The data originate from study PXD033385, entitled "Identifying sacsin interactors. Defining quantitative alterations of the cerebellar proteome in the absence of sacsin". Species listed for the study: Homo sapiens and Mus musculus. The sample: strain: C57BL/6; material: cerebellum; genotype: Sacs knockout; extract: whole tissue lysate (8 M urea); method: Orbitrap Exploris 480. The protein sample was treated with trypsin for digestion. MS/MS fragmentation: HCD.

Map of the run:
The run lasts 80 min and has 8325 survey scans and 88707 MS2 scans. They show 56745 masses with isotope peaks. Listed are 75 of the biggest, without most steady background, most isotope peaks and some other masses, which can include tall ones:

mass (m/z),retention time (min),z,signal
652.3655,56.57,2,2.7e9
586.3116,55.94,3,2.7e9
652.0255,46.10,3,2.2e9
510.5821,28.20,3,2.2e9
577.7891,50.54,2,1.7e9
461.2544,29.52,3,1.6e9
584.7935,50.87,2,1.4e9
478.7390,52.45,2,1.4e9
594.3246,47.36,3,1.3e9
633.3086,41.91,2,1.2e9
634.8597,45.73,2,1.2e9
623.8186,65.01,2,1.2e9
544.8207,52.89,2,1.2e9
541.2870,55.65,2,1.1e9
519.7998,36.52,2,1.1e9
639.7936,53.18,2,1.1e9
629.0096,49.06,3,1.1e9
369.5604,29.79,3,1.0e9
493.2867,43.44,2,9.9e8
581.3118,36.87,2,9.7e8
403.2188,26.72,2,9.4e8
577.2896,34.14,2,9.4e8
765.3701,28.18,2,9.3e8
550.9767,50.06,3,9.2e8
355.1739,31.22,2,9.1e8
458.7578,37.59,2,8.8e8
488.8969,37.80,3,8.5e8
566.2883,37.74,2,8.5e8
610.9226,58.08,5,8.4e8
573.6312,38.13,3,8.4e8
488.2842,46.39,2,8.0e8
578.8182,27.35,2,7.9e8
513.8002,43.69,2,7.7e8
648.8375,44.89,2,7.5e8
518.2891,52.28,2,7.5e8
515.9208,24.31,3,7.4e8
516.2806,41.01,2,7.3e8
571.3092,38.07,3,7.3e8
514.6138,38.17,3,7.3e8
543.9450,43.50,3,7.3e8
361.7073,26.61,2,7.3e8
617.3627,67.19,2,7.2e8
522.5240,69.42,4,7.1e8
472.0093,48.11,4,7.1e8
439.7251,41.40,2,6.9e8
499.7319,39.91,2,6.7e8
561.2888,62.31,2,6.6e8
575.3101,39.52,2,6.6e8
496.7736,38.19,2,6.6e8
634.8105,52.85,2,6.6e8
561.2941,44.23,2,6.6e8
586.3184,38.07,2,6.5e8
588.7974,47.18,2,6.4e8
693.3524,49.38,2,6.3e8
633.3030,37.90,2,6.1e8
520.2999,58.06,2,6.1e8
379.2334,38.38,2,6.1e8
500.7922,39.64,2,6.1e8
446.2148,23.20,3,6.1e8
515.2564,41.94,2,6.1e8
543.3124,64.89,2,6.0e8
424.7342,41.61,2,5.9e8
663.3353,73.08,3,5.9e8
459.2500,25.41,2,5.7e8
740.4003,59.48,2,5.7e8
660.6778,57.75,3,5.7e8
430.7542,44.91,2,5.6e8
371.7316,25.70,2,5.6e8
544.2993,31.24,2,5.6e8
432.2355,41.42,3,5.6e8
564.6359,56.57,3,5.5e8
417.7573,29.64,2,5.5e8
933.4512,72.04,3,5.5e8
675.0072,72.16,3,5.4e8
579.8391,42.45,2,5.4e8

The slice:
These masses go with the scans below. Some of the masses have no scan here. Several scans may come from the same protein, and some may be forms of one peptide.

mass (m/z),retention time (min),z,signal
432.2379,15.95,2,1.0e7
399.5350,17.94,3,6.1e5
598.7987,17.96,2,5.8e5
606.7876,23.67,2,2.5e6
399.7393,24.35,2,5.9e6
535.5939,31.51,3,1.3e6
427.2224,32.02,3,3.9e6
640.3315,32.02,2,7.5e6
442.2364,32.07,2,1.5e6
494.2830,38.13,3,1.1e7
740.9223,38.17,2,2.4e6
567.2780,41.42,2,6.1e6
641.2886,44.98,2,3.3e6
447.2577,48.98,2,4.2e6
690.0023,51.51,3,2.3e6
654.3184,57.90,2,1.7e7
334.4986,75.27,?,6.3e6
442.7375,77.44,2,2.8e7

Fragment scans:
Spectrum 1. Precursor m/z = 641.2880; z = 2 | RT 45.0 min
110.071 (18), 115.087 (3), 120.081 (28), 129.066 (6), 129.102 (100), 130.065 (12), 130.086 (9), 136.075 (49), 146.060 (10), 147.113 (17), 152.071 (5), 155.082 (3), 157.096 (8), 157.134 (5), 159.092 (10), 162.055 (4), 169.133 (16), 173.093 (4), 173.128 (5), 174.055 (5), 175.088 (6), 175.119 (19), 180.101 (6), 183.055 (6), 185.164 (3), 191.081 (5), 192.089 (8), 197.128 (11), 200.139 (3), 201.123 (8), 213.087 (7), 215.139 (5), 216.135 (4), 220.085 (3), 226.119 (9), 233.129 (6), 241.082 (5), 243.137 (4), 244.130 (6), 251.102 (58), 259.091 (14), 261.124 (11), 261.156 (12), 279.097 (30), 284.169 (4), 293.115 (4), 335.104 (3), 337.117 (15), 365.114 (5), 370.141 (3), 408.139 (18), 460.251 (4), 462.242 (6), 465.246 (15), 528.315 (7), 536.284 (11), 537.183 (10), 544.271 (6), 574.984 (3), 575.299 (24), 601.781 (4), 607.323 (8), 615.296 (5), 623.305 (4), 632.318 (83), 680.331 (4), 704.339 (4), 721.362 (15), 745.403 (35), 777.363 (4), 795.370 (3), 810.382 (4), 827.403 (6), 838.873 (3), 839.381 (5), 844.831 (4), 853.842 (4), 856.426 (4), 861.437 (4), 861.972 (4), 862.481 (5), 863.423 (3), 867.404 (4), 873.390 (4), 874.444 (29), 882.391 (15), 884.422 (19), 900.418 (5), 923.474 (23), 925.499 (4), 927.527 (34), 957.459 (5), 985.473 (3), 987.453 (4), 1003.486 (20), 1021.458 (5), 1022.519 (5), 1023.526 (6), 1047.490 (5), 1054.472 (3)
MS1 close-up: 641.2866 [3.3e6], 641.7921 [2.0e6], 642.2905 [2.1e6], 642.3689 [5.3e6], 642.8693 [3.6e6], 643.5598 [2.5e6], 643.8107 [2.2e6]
Peptide candidates:
1. DYEEIGPSICR	probable
From: Actin-related protein 3 (Actr3, Q99JY9)
Peak assignments:
136.075,immonium Y
175.119,y1
251.102,a2
279.097,b2
408.139,b3
537.183,b4
575.299,y5
615.296,y6-NH3
632.318,y6
745.403,y7
856.426,y8-H2O
874.444,y8
985.473,y9-H2O
1003.486,y9

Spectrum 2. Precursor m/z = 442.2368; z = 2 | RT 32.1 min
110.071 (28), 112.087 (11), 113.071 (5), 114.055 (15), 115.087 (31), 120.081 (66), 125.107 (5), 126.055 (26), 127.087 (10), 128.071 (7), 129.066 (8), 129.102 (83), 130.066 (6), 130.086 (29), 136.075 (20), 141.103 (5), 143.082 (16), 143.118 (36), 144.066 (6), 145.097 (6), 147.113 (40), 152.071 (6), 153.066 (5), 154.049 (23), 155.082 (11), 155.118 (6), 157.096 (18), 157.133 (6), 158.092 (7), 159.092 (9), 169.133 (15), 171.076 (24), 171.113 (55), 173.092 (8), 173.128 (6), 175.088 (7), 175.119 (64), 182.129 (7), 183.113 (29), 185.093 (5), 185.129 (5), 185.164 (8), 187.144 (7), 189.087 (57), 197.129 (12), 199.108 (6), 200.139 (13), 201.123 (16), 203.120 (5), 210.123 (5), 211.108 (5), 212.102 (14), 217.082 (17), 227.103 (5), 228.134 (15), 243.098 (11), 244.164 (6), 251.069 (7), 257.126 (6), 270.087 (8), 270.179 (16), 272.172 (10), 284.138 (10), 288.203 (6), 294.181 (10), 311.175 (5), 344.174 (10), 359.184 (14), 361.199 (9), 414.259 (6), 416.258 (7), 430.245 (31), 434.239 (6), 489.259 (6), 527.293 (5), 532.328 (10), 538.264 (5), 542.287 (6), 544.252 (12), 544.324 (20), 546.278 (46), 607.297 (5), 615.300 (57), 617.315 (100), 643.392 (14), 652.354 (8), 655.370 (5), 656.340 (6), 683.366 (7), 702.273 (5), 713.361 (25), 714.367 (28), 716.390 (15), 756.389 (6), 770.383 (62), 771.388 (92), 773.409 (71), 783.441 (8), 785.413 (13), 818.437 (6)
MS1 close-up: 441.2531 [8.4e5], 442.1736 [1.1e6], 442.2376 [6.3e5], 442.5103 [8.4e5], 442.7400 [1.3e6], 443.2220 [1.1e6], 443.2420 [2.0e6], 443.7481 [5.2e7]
Peptide candidates:
1. LGGPEPWK	confident
From: Chloride channel protein 2 (Clcn2, Q9R0A1)
Peak assignments:
129.102,y1-H2O
130.086,y1-NH3
143.118,a2
147.113,y1
159.092,immonium W
171.113,b2
200.139,a3
210.123,b3-H2O
228.134,b3
430.245,y3
656.340,y5
713.361,y6
770.383,y7

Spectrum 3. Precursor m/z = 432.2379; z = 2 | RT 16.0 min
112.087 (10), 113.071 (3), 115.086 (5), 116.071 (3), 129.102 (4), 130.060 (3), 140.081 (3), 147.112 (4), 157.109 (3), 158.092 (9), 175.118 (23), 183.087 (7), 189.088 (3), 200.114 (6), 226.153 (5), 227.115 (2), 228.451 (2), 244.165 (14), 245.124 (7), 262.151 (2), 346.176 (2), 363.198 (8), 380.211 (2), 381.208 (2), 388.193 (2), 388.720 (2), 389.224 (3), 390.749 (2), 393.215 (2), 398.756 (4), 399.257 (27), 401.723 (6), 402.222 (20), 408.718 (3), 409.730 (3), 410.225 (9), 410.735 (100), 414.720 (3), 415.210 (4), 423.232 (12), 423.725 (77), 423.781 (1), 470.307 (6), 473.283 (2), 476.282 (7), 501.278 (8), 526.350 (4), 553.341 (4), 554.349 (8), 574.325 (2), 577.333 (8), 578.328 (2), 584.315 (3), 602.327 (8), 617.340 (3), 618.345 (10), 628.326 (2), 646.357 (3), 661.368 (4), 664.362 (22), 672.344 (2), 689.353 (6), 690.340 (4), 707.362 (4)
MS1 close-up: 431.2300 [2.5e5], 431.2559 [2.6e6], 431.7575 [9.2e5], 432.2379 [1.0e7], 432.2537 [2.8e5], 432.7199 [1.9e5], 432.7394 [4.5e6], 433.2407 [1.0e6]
Peptide candidates:
1. (+43.01)-RSTITSR	probable
From: H2B.U histone 2 (H2bu2, Q9D2U9) (or a close relative)
Peak assignments:
112.087,immonium R-NH3
157.109,y1-H2O
158.092,y1-NH3
175.118,y1
189.088,internal ST
200.114,b1
245.124,y2-NH3
262.151,y2
346.176,y3-NH3
363.198,y3
388.193,b3
423.232,p-H2O(2+)
423.725,p-NH3(2+)
473.283,a4
476.282,y4
501.278,b4
577.333,y5
584.315,b5-H2O
602.327,b5
646.357,y6-H2O
664.362,y6
689.353,b6

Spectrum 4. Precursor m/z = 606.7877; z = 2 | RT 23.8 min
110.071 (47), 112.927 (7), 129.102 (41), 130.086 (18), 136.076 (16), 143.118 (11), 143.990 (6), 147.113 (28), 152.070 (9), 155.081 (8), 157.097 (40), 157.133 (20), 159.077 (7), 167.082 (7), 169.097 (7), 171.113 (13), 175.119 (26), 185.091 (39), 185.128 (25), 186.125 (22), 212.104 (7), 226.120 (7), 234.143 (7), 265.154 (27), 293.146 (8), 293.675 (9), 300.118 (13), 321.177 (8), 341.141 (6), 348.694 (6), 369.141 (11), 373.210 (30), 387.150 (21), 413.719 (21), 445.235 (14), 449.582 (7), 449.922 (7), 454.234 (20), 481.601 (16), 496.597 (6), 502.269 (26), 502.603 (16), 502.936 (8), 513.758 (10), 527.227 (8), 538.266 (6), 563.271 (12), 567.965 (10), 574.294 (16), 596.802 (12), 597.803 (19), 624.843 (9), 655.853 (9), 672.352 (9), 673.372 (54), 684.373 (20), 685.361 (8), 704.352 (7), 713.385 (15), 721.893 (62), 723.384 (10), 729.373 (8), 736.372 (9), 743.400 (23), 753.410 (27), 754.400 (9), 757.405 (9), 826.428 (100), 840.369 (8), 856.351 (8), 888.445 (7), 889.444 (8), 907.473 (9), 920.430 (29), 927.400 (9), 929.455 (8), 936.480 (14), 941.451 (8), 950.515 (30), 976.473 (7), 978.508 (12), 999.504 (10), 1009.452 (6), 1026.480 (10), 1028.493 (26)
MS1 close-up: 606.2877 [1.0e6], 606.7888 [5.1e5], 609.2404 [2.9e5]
Peptide candidates:
1. SPSDPGGELPEK	confident
From: Calmodulin-regulated spectrin-associated protein 1 (Camsap1, A2AHC3)
Peak assignments:
129.102,y1-H2O
130.086,y1-NH3
147.113,y1
157.097,a2
167.082,b2-H2O
185.091,b2
212.104,internal PGG
300.118,internal PSD
341.141,internal PGGE
369.141,b4-H2O
373.210,y3
387.150,b4
413.719,y8(2+)
563.271,y11(2+)
672.352,y6
729.373,y7
826.428,y8
840.369,b9
941.451,y9
1028.493,y10

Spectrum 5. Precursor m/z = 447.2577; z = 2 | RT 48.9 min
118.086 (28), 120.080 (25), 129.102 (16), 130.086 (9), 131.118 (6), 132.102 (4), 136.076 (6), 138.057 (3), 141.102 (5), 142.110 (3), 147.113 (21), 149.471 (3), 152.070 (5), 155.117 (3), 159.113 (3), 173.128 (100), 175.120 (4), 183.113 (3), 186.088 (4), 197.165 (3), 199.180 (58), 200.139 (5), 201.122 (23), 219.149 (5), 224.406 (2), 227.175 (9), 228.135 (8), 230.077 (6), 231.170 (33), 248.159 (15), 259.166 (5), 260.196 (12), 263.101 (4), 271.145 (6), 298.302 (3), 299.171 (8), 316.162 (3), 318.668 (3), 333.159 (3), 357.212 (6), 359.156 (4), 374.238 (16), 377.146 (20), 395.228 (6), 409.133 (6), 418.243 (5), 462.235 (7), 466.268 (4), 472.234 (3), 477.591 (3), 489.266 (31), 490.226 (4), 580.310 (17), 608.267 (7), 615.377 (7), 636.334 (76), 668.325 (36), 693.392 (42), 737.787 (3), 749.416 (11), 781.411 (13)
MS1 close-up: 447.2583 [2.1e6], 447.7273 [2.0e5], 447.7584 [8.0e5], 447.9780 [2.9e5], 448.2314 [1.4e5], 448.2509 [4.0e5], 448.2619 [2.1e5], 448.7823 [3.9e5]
Peptide candidates:
1. SLLNAFTK	confident
From: SH3 and multiple ankyrin repeat domains protein 2 (Shank2, Q80Z38)
Peak assignments:
120.080,immonium F
129.102,y1-H2O
130.086,y1-NH3
147.113,y1
173.128,a2
183.113,b2-H2O
201.122,b2
248.159,y2
299.171,internal LNA
395.228,y3
466.268,y4
580.310,y5
693.392,y6

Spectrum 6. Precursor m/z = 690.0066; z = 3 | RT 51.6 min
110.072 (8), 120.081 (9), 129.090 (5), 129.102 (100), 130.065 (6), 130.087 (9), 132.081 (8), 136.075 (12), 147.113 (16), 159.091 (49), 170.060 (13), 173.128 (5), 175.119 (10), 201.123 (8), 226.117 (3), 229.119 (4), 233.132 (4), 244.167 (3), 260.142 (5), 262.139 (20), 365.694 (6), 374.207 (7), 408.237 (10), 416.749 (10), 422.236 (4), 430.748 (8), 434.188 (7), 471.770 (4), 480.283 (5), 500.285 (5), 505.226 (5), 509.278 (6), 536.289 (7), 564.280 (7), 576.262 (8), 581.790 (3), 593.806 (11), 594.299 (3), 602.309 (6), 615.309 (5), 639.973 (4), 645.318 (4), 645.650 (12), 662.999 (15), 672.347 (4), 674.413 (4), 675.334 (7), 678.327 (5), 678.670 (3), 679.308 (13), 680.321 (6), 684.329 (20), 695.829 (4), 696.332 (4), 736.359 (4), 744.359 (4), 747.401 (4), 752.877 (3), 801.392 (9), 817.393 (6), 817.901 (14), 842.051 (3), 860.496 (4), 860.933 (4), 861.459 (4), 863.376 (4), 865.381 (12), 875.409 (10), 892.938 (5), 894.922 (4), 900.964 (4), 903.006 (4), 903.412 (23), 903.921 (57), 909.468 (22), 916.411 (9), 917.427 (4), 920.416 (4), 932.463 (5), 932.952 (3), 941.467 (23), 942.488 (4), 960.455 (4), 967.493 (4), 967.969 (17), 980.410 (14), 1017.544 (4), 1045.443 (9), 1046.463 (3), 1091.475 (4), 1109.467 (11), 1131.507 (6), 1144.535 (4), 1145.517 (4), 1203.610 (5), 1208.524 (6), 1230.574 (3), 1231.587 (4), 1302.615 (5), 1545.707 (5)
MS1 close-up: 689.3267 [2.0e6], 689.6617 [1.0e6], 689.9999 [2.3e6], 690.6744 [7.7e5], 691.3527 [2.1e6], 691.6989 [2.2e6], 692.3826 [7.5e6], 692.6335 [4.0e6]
Peptide candidates:
1. WPIRHGIVEDWDLM(+15.99)ER	confident
From: Actin-related protein 3 (Actr3, Q99JY9) (or a close relative)
Peak assignments:
110.072,immonium H
159.091,immonium W
175.119,y1
365.694,b6-NH3(2+)
374.207,b6(2+)
422.236,b7-NH3(2+)
430.748,b7(2+)
471.770,b8-NH3(2+)
480.283,b8(2+)
500.285,y4-CH4SO
536.289,b4-NH3
564.280,y4
593.806,b10-NH3(2+)
602.309,b10(2+)
615.309,y5-CH4SO
674.413,internal PIRHGI
679.308,y5
684.329,p-NH3(3+)
744.359,b12-NH3(2+)
747.401,b6
752.877,b12(2+)
801.392,y6-CH4SO
860.496,b7
865.381,y6
892.938,y14(2+)
909.468,y15-CH4SO(2+)
916.411,y7-CH4SO
932.463,y15-H2O(2+)
932.952,y15-NH3(2+)
941.467,y15(2+)
980.410,y7
1109.467,y8
1203.610,b10
1208.524,y9

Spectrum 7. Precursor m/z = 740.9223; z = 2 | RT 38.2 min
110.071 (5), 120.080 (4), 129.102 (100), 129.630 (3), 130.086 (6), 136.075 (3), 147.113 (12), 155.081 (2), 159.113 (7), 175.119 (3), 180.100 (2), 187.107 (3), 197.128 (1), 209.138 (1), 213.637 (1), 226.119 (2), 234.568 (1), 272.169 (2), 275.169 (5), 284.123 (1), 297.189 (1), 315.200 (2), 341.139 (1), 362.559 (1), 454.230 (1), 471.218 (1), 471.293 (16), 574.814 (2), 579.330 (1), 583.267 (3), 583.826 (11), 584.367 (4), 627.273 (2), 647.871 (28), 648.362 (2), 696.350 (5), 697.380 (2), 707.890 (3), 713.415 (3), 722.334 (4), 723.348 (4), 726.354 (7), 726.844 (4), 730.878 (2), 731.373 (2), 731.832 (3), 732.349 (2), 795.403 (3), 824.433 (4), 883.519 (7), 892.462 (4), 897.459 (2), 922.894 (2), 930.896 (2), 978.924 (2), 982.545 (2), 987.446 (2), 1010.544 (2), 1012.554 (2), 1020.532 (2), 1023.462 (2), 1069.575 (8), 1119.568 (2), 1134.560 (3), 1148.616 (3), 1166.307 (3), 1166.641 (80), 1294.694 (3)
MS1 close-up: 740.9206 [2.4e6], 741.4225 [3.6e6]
Peptide candidates:
1. SVKPGEGLELPVGAK	confident
From: SH3 and multiple ankyrin repeat domains protein 2 (Shank2, Q80Z38)
Peak assignments:
129.102,y1-H2O
130.086,y1-NH3
147.113,y1
155.081,internal PG
159.113,a2
187.107,b2
197.128,internal PV
275.169,y3
284.123,internal PGE
297.189,b3-H2O
315.200,b3
454.230,internal PGEGL
471.293,y5
574.814,y12-H2O(2+)
583.267,internal PGEGLE
583.826,y12(2+)
584.367,y6
647.871,y13(2+)
713.415,y7
883.519,y9
897.459,b9
982.545,a10
1010.544,b10
1012.554,y10
1069.575,y11
1148.616,y12-H2O
1166.641,y12

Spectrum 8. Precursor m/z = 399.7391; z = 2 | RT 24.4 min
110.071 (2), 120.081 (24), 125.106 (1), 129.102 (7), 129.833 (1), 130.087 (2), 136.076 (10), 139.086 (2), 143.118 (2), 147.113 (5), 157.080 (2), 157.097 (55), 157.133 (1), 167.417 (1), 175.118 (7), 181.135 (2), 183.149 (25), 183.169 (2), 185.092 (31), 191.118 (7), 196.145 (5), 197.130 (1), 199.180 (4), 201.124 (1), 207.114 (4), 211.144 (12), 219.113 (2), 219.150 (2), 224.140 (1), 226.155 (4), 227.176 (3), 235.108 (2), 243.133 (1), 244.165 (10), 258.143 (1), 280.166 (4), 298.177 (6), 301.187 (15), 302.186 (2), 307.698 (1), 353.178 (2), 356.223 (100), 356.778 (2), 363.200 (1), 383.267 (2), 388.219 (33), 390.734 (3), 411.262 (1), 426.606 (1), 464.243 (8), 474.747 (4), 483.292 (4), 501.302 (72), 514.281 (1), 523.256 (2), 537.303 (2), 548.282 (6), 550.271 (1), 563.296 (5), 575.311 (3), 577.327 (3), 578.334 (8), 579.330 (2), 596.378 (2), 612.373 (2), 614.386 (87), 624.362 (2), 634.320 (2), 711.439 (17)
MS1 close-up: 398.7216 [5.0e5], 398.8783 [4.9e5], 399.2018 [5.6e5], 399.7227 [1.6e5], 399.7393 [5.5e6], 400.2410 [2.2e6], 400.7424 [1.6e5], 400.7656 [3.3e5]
Peptide candidates:
1. SPILSGPK	confident
From: SH3 and multiple ankyrin repeat domains protein 2 (Shank2, Q80Z38)
Peak assignments:
129.102,y1-H2O
130.087,y1-NH3
147.113,y1
157.097,a2
183.149,internal PI-CO
185.092,b2
199.180,internal IL-CO
201.124,internal LS
211.144,internal PI
226.155,y2-H2O
227.176,internal IL
244.165,y2
258.143,internal LSG
280.166,b3-H2O
298.177,b3
301.187,y3
307.698,y6(2+)
356.223,y7(2+)
383.267,a4
388.219,y4
390.734,p-H2O(2+)
411.262,b4
483.292,y5-H2O
501.302,y5
537.303,b6-H2O
596.378,y6-H2O
614.386,y6
711.439,y7

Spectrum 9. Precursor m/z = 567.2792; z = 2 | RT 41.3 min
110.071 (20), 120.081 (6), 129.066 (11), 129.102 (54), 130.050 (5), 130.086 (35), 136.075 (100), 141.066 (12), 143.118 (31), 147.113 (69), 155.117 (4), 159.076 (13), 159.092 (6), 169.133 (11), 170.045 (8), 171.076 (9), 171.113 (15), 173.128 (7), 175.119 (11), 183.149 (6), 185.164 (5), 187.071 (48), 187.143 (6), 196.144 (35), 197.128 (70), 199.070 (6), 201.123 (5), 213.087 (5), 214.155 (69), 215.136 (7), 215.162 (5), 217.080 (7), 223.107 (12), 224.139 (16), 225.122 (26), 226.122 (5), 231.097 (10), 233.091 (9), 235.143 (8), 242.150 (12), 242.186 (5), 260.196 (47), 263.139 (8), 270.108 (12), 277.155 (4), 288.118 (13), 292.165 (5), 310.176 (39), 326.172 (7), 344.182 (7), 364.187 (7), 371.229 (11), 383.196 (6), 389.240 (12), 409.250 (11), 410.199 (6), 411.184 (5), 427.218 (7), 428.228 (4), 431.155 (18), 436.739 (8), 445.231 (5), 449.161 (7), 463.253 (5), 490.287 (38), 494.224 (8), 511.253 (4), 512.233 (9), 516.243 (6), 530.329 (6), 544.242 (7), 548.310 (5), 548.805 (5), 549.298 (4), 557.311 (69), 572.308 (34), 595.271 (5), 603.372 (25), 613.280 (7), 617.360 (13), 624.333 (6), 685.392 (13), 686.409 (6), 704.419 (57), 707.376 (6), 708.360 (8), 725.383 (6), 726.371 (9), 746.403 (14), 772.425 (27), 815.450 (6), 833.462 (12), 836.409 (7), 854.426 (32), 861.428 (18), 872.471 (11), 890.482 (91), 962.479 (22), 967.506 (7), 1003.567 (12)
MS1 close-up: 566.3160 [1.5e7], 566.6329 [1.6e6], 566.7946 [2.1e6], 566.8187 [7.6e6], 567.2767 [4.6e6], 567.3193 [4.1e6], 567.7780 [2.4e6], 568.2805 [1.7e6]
Peptide candidates:
1. ES(-18.01)YSIYVYK	possible
2. E(-18.01)SYSIYVYK	unlikely
From: H2B.U histone 2 (H2bu2, Q9D2U9) (or a close relative), if the peptide is right
Peak assignments for the leading candidate:
129.102,y1-H2O
130.086,y1-NH3
136.075,immonium Y
147.113,y1
171.076,a2
199.070,b2
292.165,y2-H2O
310.176,y2
364.187,internal YSI
409.250,y3
431.155,b4-H2O
463.253,internal SIYV
544.242,b5-H2O
572.308,y4
685.392,y5
772.425,y6

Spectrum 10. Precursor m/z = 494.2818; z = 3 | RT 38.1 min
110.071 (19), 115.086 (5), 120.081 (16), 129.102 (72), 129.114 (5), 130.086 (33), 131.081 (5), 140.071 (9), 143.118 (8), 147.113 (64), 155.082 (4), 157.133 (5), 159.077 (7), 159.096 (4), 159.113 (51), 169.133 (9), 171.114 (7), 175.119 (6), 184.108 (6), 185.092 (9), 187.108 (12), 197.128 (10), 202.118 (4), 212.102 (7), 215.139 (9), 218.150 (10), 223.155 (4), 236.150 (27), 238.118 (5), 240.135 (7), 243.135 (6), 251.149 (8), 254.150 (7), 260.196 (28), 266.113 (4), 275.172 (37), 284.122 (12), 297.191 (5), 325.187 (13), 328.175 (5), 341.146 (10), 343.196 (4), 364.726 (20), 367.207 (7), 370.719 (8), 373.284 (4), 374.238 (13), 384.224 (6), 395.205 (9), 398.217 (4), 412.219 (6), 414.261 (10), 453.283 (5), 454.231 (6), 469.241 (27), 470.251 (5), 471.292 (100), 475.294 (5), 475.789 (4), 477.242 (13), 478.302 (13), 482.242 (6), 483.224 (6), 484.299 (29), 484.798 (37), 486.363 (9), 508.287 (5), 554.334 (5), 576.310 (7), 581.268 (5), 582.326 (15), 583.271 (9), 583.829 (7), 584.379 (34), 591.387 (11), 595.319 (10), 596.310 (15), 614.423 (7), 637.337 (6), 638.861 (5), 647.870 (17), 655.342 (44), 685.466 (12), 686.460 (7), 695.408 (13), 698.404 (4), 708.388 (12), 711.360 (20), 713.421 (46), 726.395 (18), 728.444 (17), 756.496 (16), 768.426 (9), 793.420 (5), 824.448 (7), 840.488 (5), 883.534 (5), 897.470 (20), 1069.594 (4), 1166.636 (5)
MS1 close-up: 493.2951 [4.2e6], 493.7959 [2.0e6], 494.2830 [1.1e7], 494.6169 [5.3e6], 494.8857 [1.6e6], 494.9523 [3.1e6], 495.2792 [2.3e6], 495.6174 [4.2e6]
Same neutral mass as scan 7, at another charge and at about the same time. Shared peaks include scan 7's y5, y6, y7, y9, y11, y12, y12(2+) and y13(2+).
Peptide candidates:
1. SVKPGEGLELPVGAK	confident
From: SH3 and multiple ankyrin repeat domains protein 2 (Shank2, Q80Z38)
Peak assignments:
129.102,y1-H2O
130.086,y1-NH3
143.118,internal GL-CO
147.113,y1
155.082,internal PG
159.113,a2
169.133,internal PV-CO
171.114,internal GL
187.108,b2
197.128,internal PV
215.139,internal LE-CO
218.150,y2
236.150,y5(2+)
243.135,internal LE
254.150,internal PVG
266.113,internal PGE-H2O
275.172,y3
284.122,internal PGE
297.191,b3-H2O
325.187,internal PVGA
328.175,b7(2+)
341.146,internal PGEG
374.238,y4
412.219,internal KPGE
454.231,internal PGEGL
471.292,y5
583.271,internal PGEGLE
583.829,y12(2+)
584.379,y6
637.337,b7-H2O
638.861,y13-H2O(2+)
647.870,y13(2+)
655.342,b7
695.408,y7-H2O
713.421,y7
768.426,b8
883.534,y9
897.470,b9
1069.594,y11
1166.636,y12
Further peaks fit a co-eluting peptide: QTAAQLILK (2+, m/z 493.31): y2 260.196, y3 373.284, y4 486.363, y5 614.423, y6 685.466, y7 756.496

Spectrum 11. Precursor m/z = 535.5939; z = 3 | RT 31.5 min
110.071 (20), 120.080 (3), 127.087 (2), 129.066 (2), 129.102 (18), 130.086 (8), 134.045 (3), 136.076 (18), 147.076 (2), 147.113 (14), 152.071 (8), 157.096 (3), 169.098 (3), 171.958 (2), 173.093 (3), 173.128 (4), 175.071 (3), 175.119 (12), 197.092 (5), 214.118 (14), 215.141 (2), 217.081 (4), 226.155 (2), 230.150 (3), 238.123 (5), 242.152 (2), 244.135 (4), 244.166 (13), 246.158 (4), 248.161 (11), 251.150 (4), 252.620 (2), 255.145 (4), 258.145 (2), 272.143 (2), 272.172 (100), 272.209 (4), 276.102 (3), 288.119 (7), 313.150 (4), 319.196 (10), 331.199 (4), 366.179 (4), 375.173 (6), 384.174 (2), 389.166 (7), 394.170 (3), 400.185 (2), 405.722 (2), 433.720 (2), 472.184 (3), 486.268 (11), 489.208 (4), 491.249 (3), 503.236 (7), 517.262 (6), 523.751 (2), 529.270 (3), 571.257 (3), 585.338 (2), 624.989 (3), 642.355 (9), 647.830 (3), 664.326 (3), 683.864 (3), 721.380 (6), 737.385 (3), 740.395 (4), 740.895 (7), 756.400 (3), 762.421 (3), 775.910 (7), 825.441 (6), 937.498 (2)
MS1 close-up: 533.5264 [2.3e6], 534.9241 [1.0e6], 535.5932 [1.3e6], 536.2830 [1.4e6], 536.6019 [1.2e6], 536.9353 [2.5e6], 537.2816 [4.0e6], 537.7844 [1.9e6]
Peptide candidates:
1. VNMSGVSSSNGVVDPR	confident
From: Ubiquitin-conjugating enzyme E2 variant 1 (Ube2v1, Q9CZY3)
Peak assignments:
175.119,y1
197.092,b2-NH3
214.118,b2
255.145,y2-NH3
272.172,y2
276.102,internal MSG
375.173,internal MSGV
472.184,b5-NH3
486.268,y4
489.208,b5
571.257,b6-NH3
585.338,y5
642.355,y6
756.400,y7

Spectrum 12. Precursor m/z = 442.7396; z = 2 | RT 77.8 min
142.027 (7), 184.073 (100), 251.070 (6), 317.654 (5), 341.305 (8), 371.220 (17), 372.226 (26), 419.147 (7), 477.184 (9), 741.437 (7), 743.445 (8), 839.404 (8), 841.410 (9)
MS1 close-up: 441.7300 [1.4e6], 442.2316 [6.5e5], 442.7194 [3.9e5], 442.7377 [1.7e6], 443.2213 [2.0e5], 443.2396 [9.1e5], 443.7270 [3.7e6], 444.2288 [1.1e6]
Peptide candidates: unknown

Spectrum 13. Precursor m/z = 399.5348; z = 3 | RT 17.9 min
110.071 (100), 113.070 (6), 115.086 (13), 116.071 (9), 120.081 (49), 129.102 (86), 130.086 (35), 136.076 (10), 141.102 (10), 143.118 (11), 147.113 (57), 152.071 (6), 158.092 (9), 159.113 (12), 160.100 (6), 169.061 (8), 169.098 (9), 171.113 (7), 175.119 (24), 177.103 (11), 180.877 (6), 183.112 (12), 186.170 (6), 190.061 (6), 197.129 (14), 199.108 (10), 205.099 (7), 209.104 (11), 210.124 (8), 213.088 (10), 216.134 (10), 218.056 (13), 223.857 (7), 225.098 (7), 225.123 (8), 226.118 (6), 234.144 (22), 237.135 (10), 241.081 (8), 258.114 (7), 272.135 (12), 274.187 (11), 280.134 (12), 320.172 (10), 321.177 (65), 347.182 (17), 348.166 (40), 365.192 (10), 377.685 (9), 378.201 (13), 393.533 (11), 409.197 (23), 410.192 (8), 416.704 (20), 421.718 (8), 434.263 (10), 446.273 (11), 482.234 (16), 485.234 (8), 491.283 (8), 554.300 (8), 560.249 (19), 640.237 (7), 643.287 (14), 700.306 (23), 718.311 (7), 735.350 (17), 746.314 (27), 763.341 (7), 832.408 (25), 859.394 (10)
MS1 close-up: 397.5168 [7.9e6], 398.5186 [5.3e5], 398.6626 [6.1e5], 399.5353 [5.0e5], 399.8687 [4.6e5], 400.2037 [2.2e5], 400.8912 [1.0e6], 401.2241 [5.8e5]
Peptide candidates:
1. QVHPDT(+27.99)GISSK	probable
From: H2B.U histone 2 (H2bu2, Q9D2U9) (or a close relative)
Peak assignments:
110.071,immonium H
129.102,y1-H2O
130.086,y1-NH3
143.118,internal GI-CO
147.113,y1
171.113,internal GI
210.124,b2-H2O
213.088,internal PD
216.134,y2-H2O
234.144,y2
237.135,y5-H2O(2+)
280.134,b5-H2O(2+)
321.177,y3
347.182,b3-H2O
348.166,b3-NH3
365.192,b3
393.533,p-H2O(3+)
416.704,y8(2+)
434.263,y4
482.234,b9(2+)
485.234,y9(2+)
491.283,y5
560.249,b5-NH3
718.311,y7-NH3
735.350,y7
746.314,b7-NH3
763.341,b7
832.408,y8
859.394,b8-NH3

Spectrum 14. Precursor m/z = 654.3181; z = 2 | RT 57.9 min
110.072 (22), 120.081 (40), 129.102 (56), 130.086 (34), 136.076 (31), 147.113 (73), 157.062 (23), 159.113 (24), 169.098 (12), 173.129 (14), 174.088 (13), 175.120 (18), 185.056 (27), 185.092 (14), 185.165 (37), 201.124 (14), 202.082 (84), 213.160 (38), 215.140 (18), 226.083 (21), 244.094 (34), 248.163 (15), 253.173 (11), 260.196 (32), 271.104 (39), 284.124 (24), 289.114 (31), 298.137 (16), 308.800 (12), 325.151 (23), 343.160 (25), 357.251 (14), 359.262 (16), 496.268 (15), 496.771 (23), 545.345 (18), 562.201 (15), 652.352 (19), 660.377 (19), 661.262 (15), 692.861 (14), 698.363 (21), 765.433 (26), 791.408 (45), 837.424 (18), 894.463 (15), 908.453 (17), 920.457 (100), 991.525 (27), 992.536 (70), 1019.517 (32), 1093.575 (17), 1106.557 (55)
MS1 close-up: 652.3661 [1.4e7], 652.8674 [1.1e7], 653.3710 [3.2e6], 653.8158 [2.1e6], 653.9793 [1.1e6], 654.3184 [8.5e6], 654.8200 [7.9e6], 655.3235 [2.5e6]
Peptide candidates:
1. SNSVEMDWVLK	confident
From: Heterogeneous nuclear ribonucleoprotein H2 (Hnrnph2, P70333)
Peak assignments:
129.102,y1-H2O
130.086,y1-NH3
147.113,y1
174.088,a2
185.056,b2-NH3
185.165,internal VL-CO
202.082,b2
213.160,internal VL
260.196,y2
271.104,b3-H2O
289.114,b3
359.262,y3
545.345,y4
660.377,y5
791.408,y6
920.457,y7
1019.517,y8
1106.557,y9

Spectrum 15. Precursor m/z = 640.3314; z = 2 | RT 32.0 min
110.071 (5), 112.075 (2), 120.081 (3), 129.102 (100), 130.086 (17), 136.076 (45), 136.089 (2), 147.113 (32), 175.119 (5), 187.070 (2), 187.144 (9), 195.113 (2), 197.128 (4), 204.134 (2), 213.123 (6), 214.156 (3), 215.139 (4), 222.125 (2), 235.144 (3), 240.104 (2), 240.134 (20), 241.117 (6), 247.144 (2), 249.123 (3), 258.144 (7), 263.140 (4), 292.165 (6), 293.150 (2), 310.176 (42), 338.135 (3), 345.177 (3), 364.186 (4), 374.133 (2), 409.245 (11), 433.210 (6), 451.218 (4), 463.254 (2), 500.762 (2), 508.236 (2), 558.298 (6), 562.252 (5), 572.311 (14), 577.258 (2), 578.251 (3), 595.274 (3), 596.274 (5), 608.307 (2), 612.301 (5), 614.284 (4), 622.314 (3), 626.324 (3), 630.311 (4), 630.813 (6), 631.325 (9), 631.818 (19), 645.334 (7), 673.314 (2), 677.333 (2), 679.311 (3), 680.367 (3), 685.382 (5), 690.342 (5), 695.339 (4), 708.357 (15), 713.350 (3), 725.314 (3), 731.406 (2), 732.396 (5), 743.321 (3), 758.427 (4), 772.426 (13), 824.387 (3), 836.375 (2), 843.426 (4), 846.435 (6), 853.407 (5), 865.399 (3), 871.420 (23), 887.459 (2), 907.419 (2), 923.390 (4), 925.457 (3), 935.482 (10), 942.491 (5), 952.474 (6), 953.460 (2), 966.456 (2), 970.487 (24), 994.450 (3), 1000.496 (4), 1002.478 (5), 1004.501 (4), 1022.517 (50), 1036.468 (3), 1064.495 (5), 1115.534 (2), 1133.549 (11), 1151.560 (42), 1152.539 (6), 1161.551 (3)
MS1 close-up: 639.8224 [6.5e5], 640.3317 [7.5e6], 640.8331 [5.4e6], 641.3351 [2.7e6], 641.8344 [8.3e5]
Peptide candidates:
1. KESYSIYVYK	confident
From: H2B.U histone 2 (H2bu2, Q9D2U9) (or a close relative)
Peak assignments:
129.102,y1-H2O
130.086,y1-NH3
136.076,immonium Y
147.113,y1
235.144,internal YV-CO
240.134,b2-H2O
241.117,b2-NH3
258.144,b2
263.140,internal YV
292.165,y2-H2O
293.150,y2-NH3
310.176,y2
338.135,internal SYS
345.177,b3
364.186,internal YSI
409.245,y3
451.218,internal SYSI
463.254,internal SIYV
508.236,b4
572.311,y4
577.258,b5-H2O
578.251,b5-NH3
595.274,b5
631.325,p-H2O(2+)
631.818,p-NH3(2+)
685.382,y5
690.342,b6-H2O
708.357,b6
772.426,y6
843.426,a7
853.407,b7-H2O
871.420,b7
935.482,y7
942.491,a8
952.474,b8-H2O
953.460,b8-NH3
970.487,b8
1004.501,y8-H2O
1022.517,y8
1115.534,b9-H2O
1133.549,b9
1151.560,y9
Further peaks fit a co-eluting peptide: EFDELSPSAQR (2+, m/z 639.80): y1 175.119, y5 558.298, y6 645.334, y8 887.459, y9 1002.478

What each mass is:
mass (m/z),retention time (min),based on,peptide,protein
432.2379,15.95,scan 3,(+43.01)-RSTITSR,H2bu2 (or a close relative)
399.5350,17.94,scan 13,QVHPDT(+27.99)GISSK,H2bu2 (or a close relative)
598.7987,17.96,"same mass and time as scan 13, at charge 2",QVHPDT(+27.99)GISSK,H2bu2 (or a close relative)
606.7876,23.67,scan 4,SPSDPGGELPEK,Camsap1
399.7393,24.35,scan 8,SPILSGPK,Shank2
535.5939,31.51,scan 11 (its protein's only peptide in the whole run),VNMSGVSSSNGVVDPR,Ube2v1 (rests on one peptide)
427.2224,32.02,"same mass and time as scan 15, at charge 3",KESYSIYVYK,H2bu2 (or a close relative)
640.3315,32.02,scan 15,KESYSIYVYK,H2bu2 (or a close relative)
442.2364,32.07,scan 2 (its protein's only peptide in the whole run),LGGPEPWK,Clcn2 (rests on one peptide)
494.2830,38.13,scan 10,SVKPGEGLELPVGAK,Shank2
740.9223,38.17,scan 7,SVKPGEGLELPVGAK,Shank2
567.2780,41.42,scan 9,ES(-18.01)YSIYVYK (only a guess),"H2bu2 (or a close relative), if the peptide is right"
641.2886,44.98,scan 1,DYEEIGPSICR,Actr3
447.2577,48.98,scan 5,SLLNAFTK,Shank2
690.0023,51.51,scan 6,WPIRHGIVEDWDLM(+15.99)ER,Actr3 (or a close relative)
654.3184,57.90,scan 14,SNSVEMDWVLK,Hnrnph2
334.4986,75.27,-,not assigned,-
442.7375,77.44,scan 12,not assigned,-

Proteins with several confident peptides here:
- Scans 1 and 6: 2 peptides of Actin-related protein 3 (Actr3, Q99JY9). These scans cover residues 76-91 and 399-409 of its 418 residues. 1 of the peptides could also come from a close relative.
- Scans 3, 13 and 15: 3 peptides of H2B.U histone 2 (H2bu2, Q9D2U9). These scans cover residues 35-44, 48-58 and 87-93 of its 126 residues. Each could also come from a close relative. Scan 9 may belong here too.
- Scans 5, 7, 8 and 10: 3 peptides of SH3 and multiple ankyrin repeat domains protein 2 (Shank2, Q80Z38). These scans cover residues 3-10, 1238-1245 and 1264-1278 of its 1476 residues.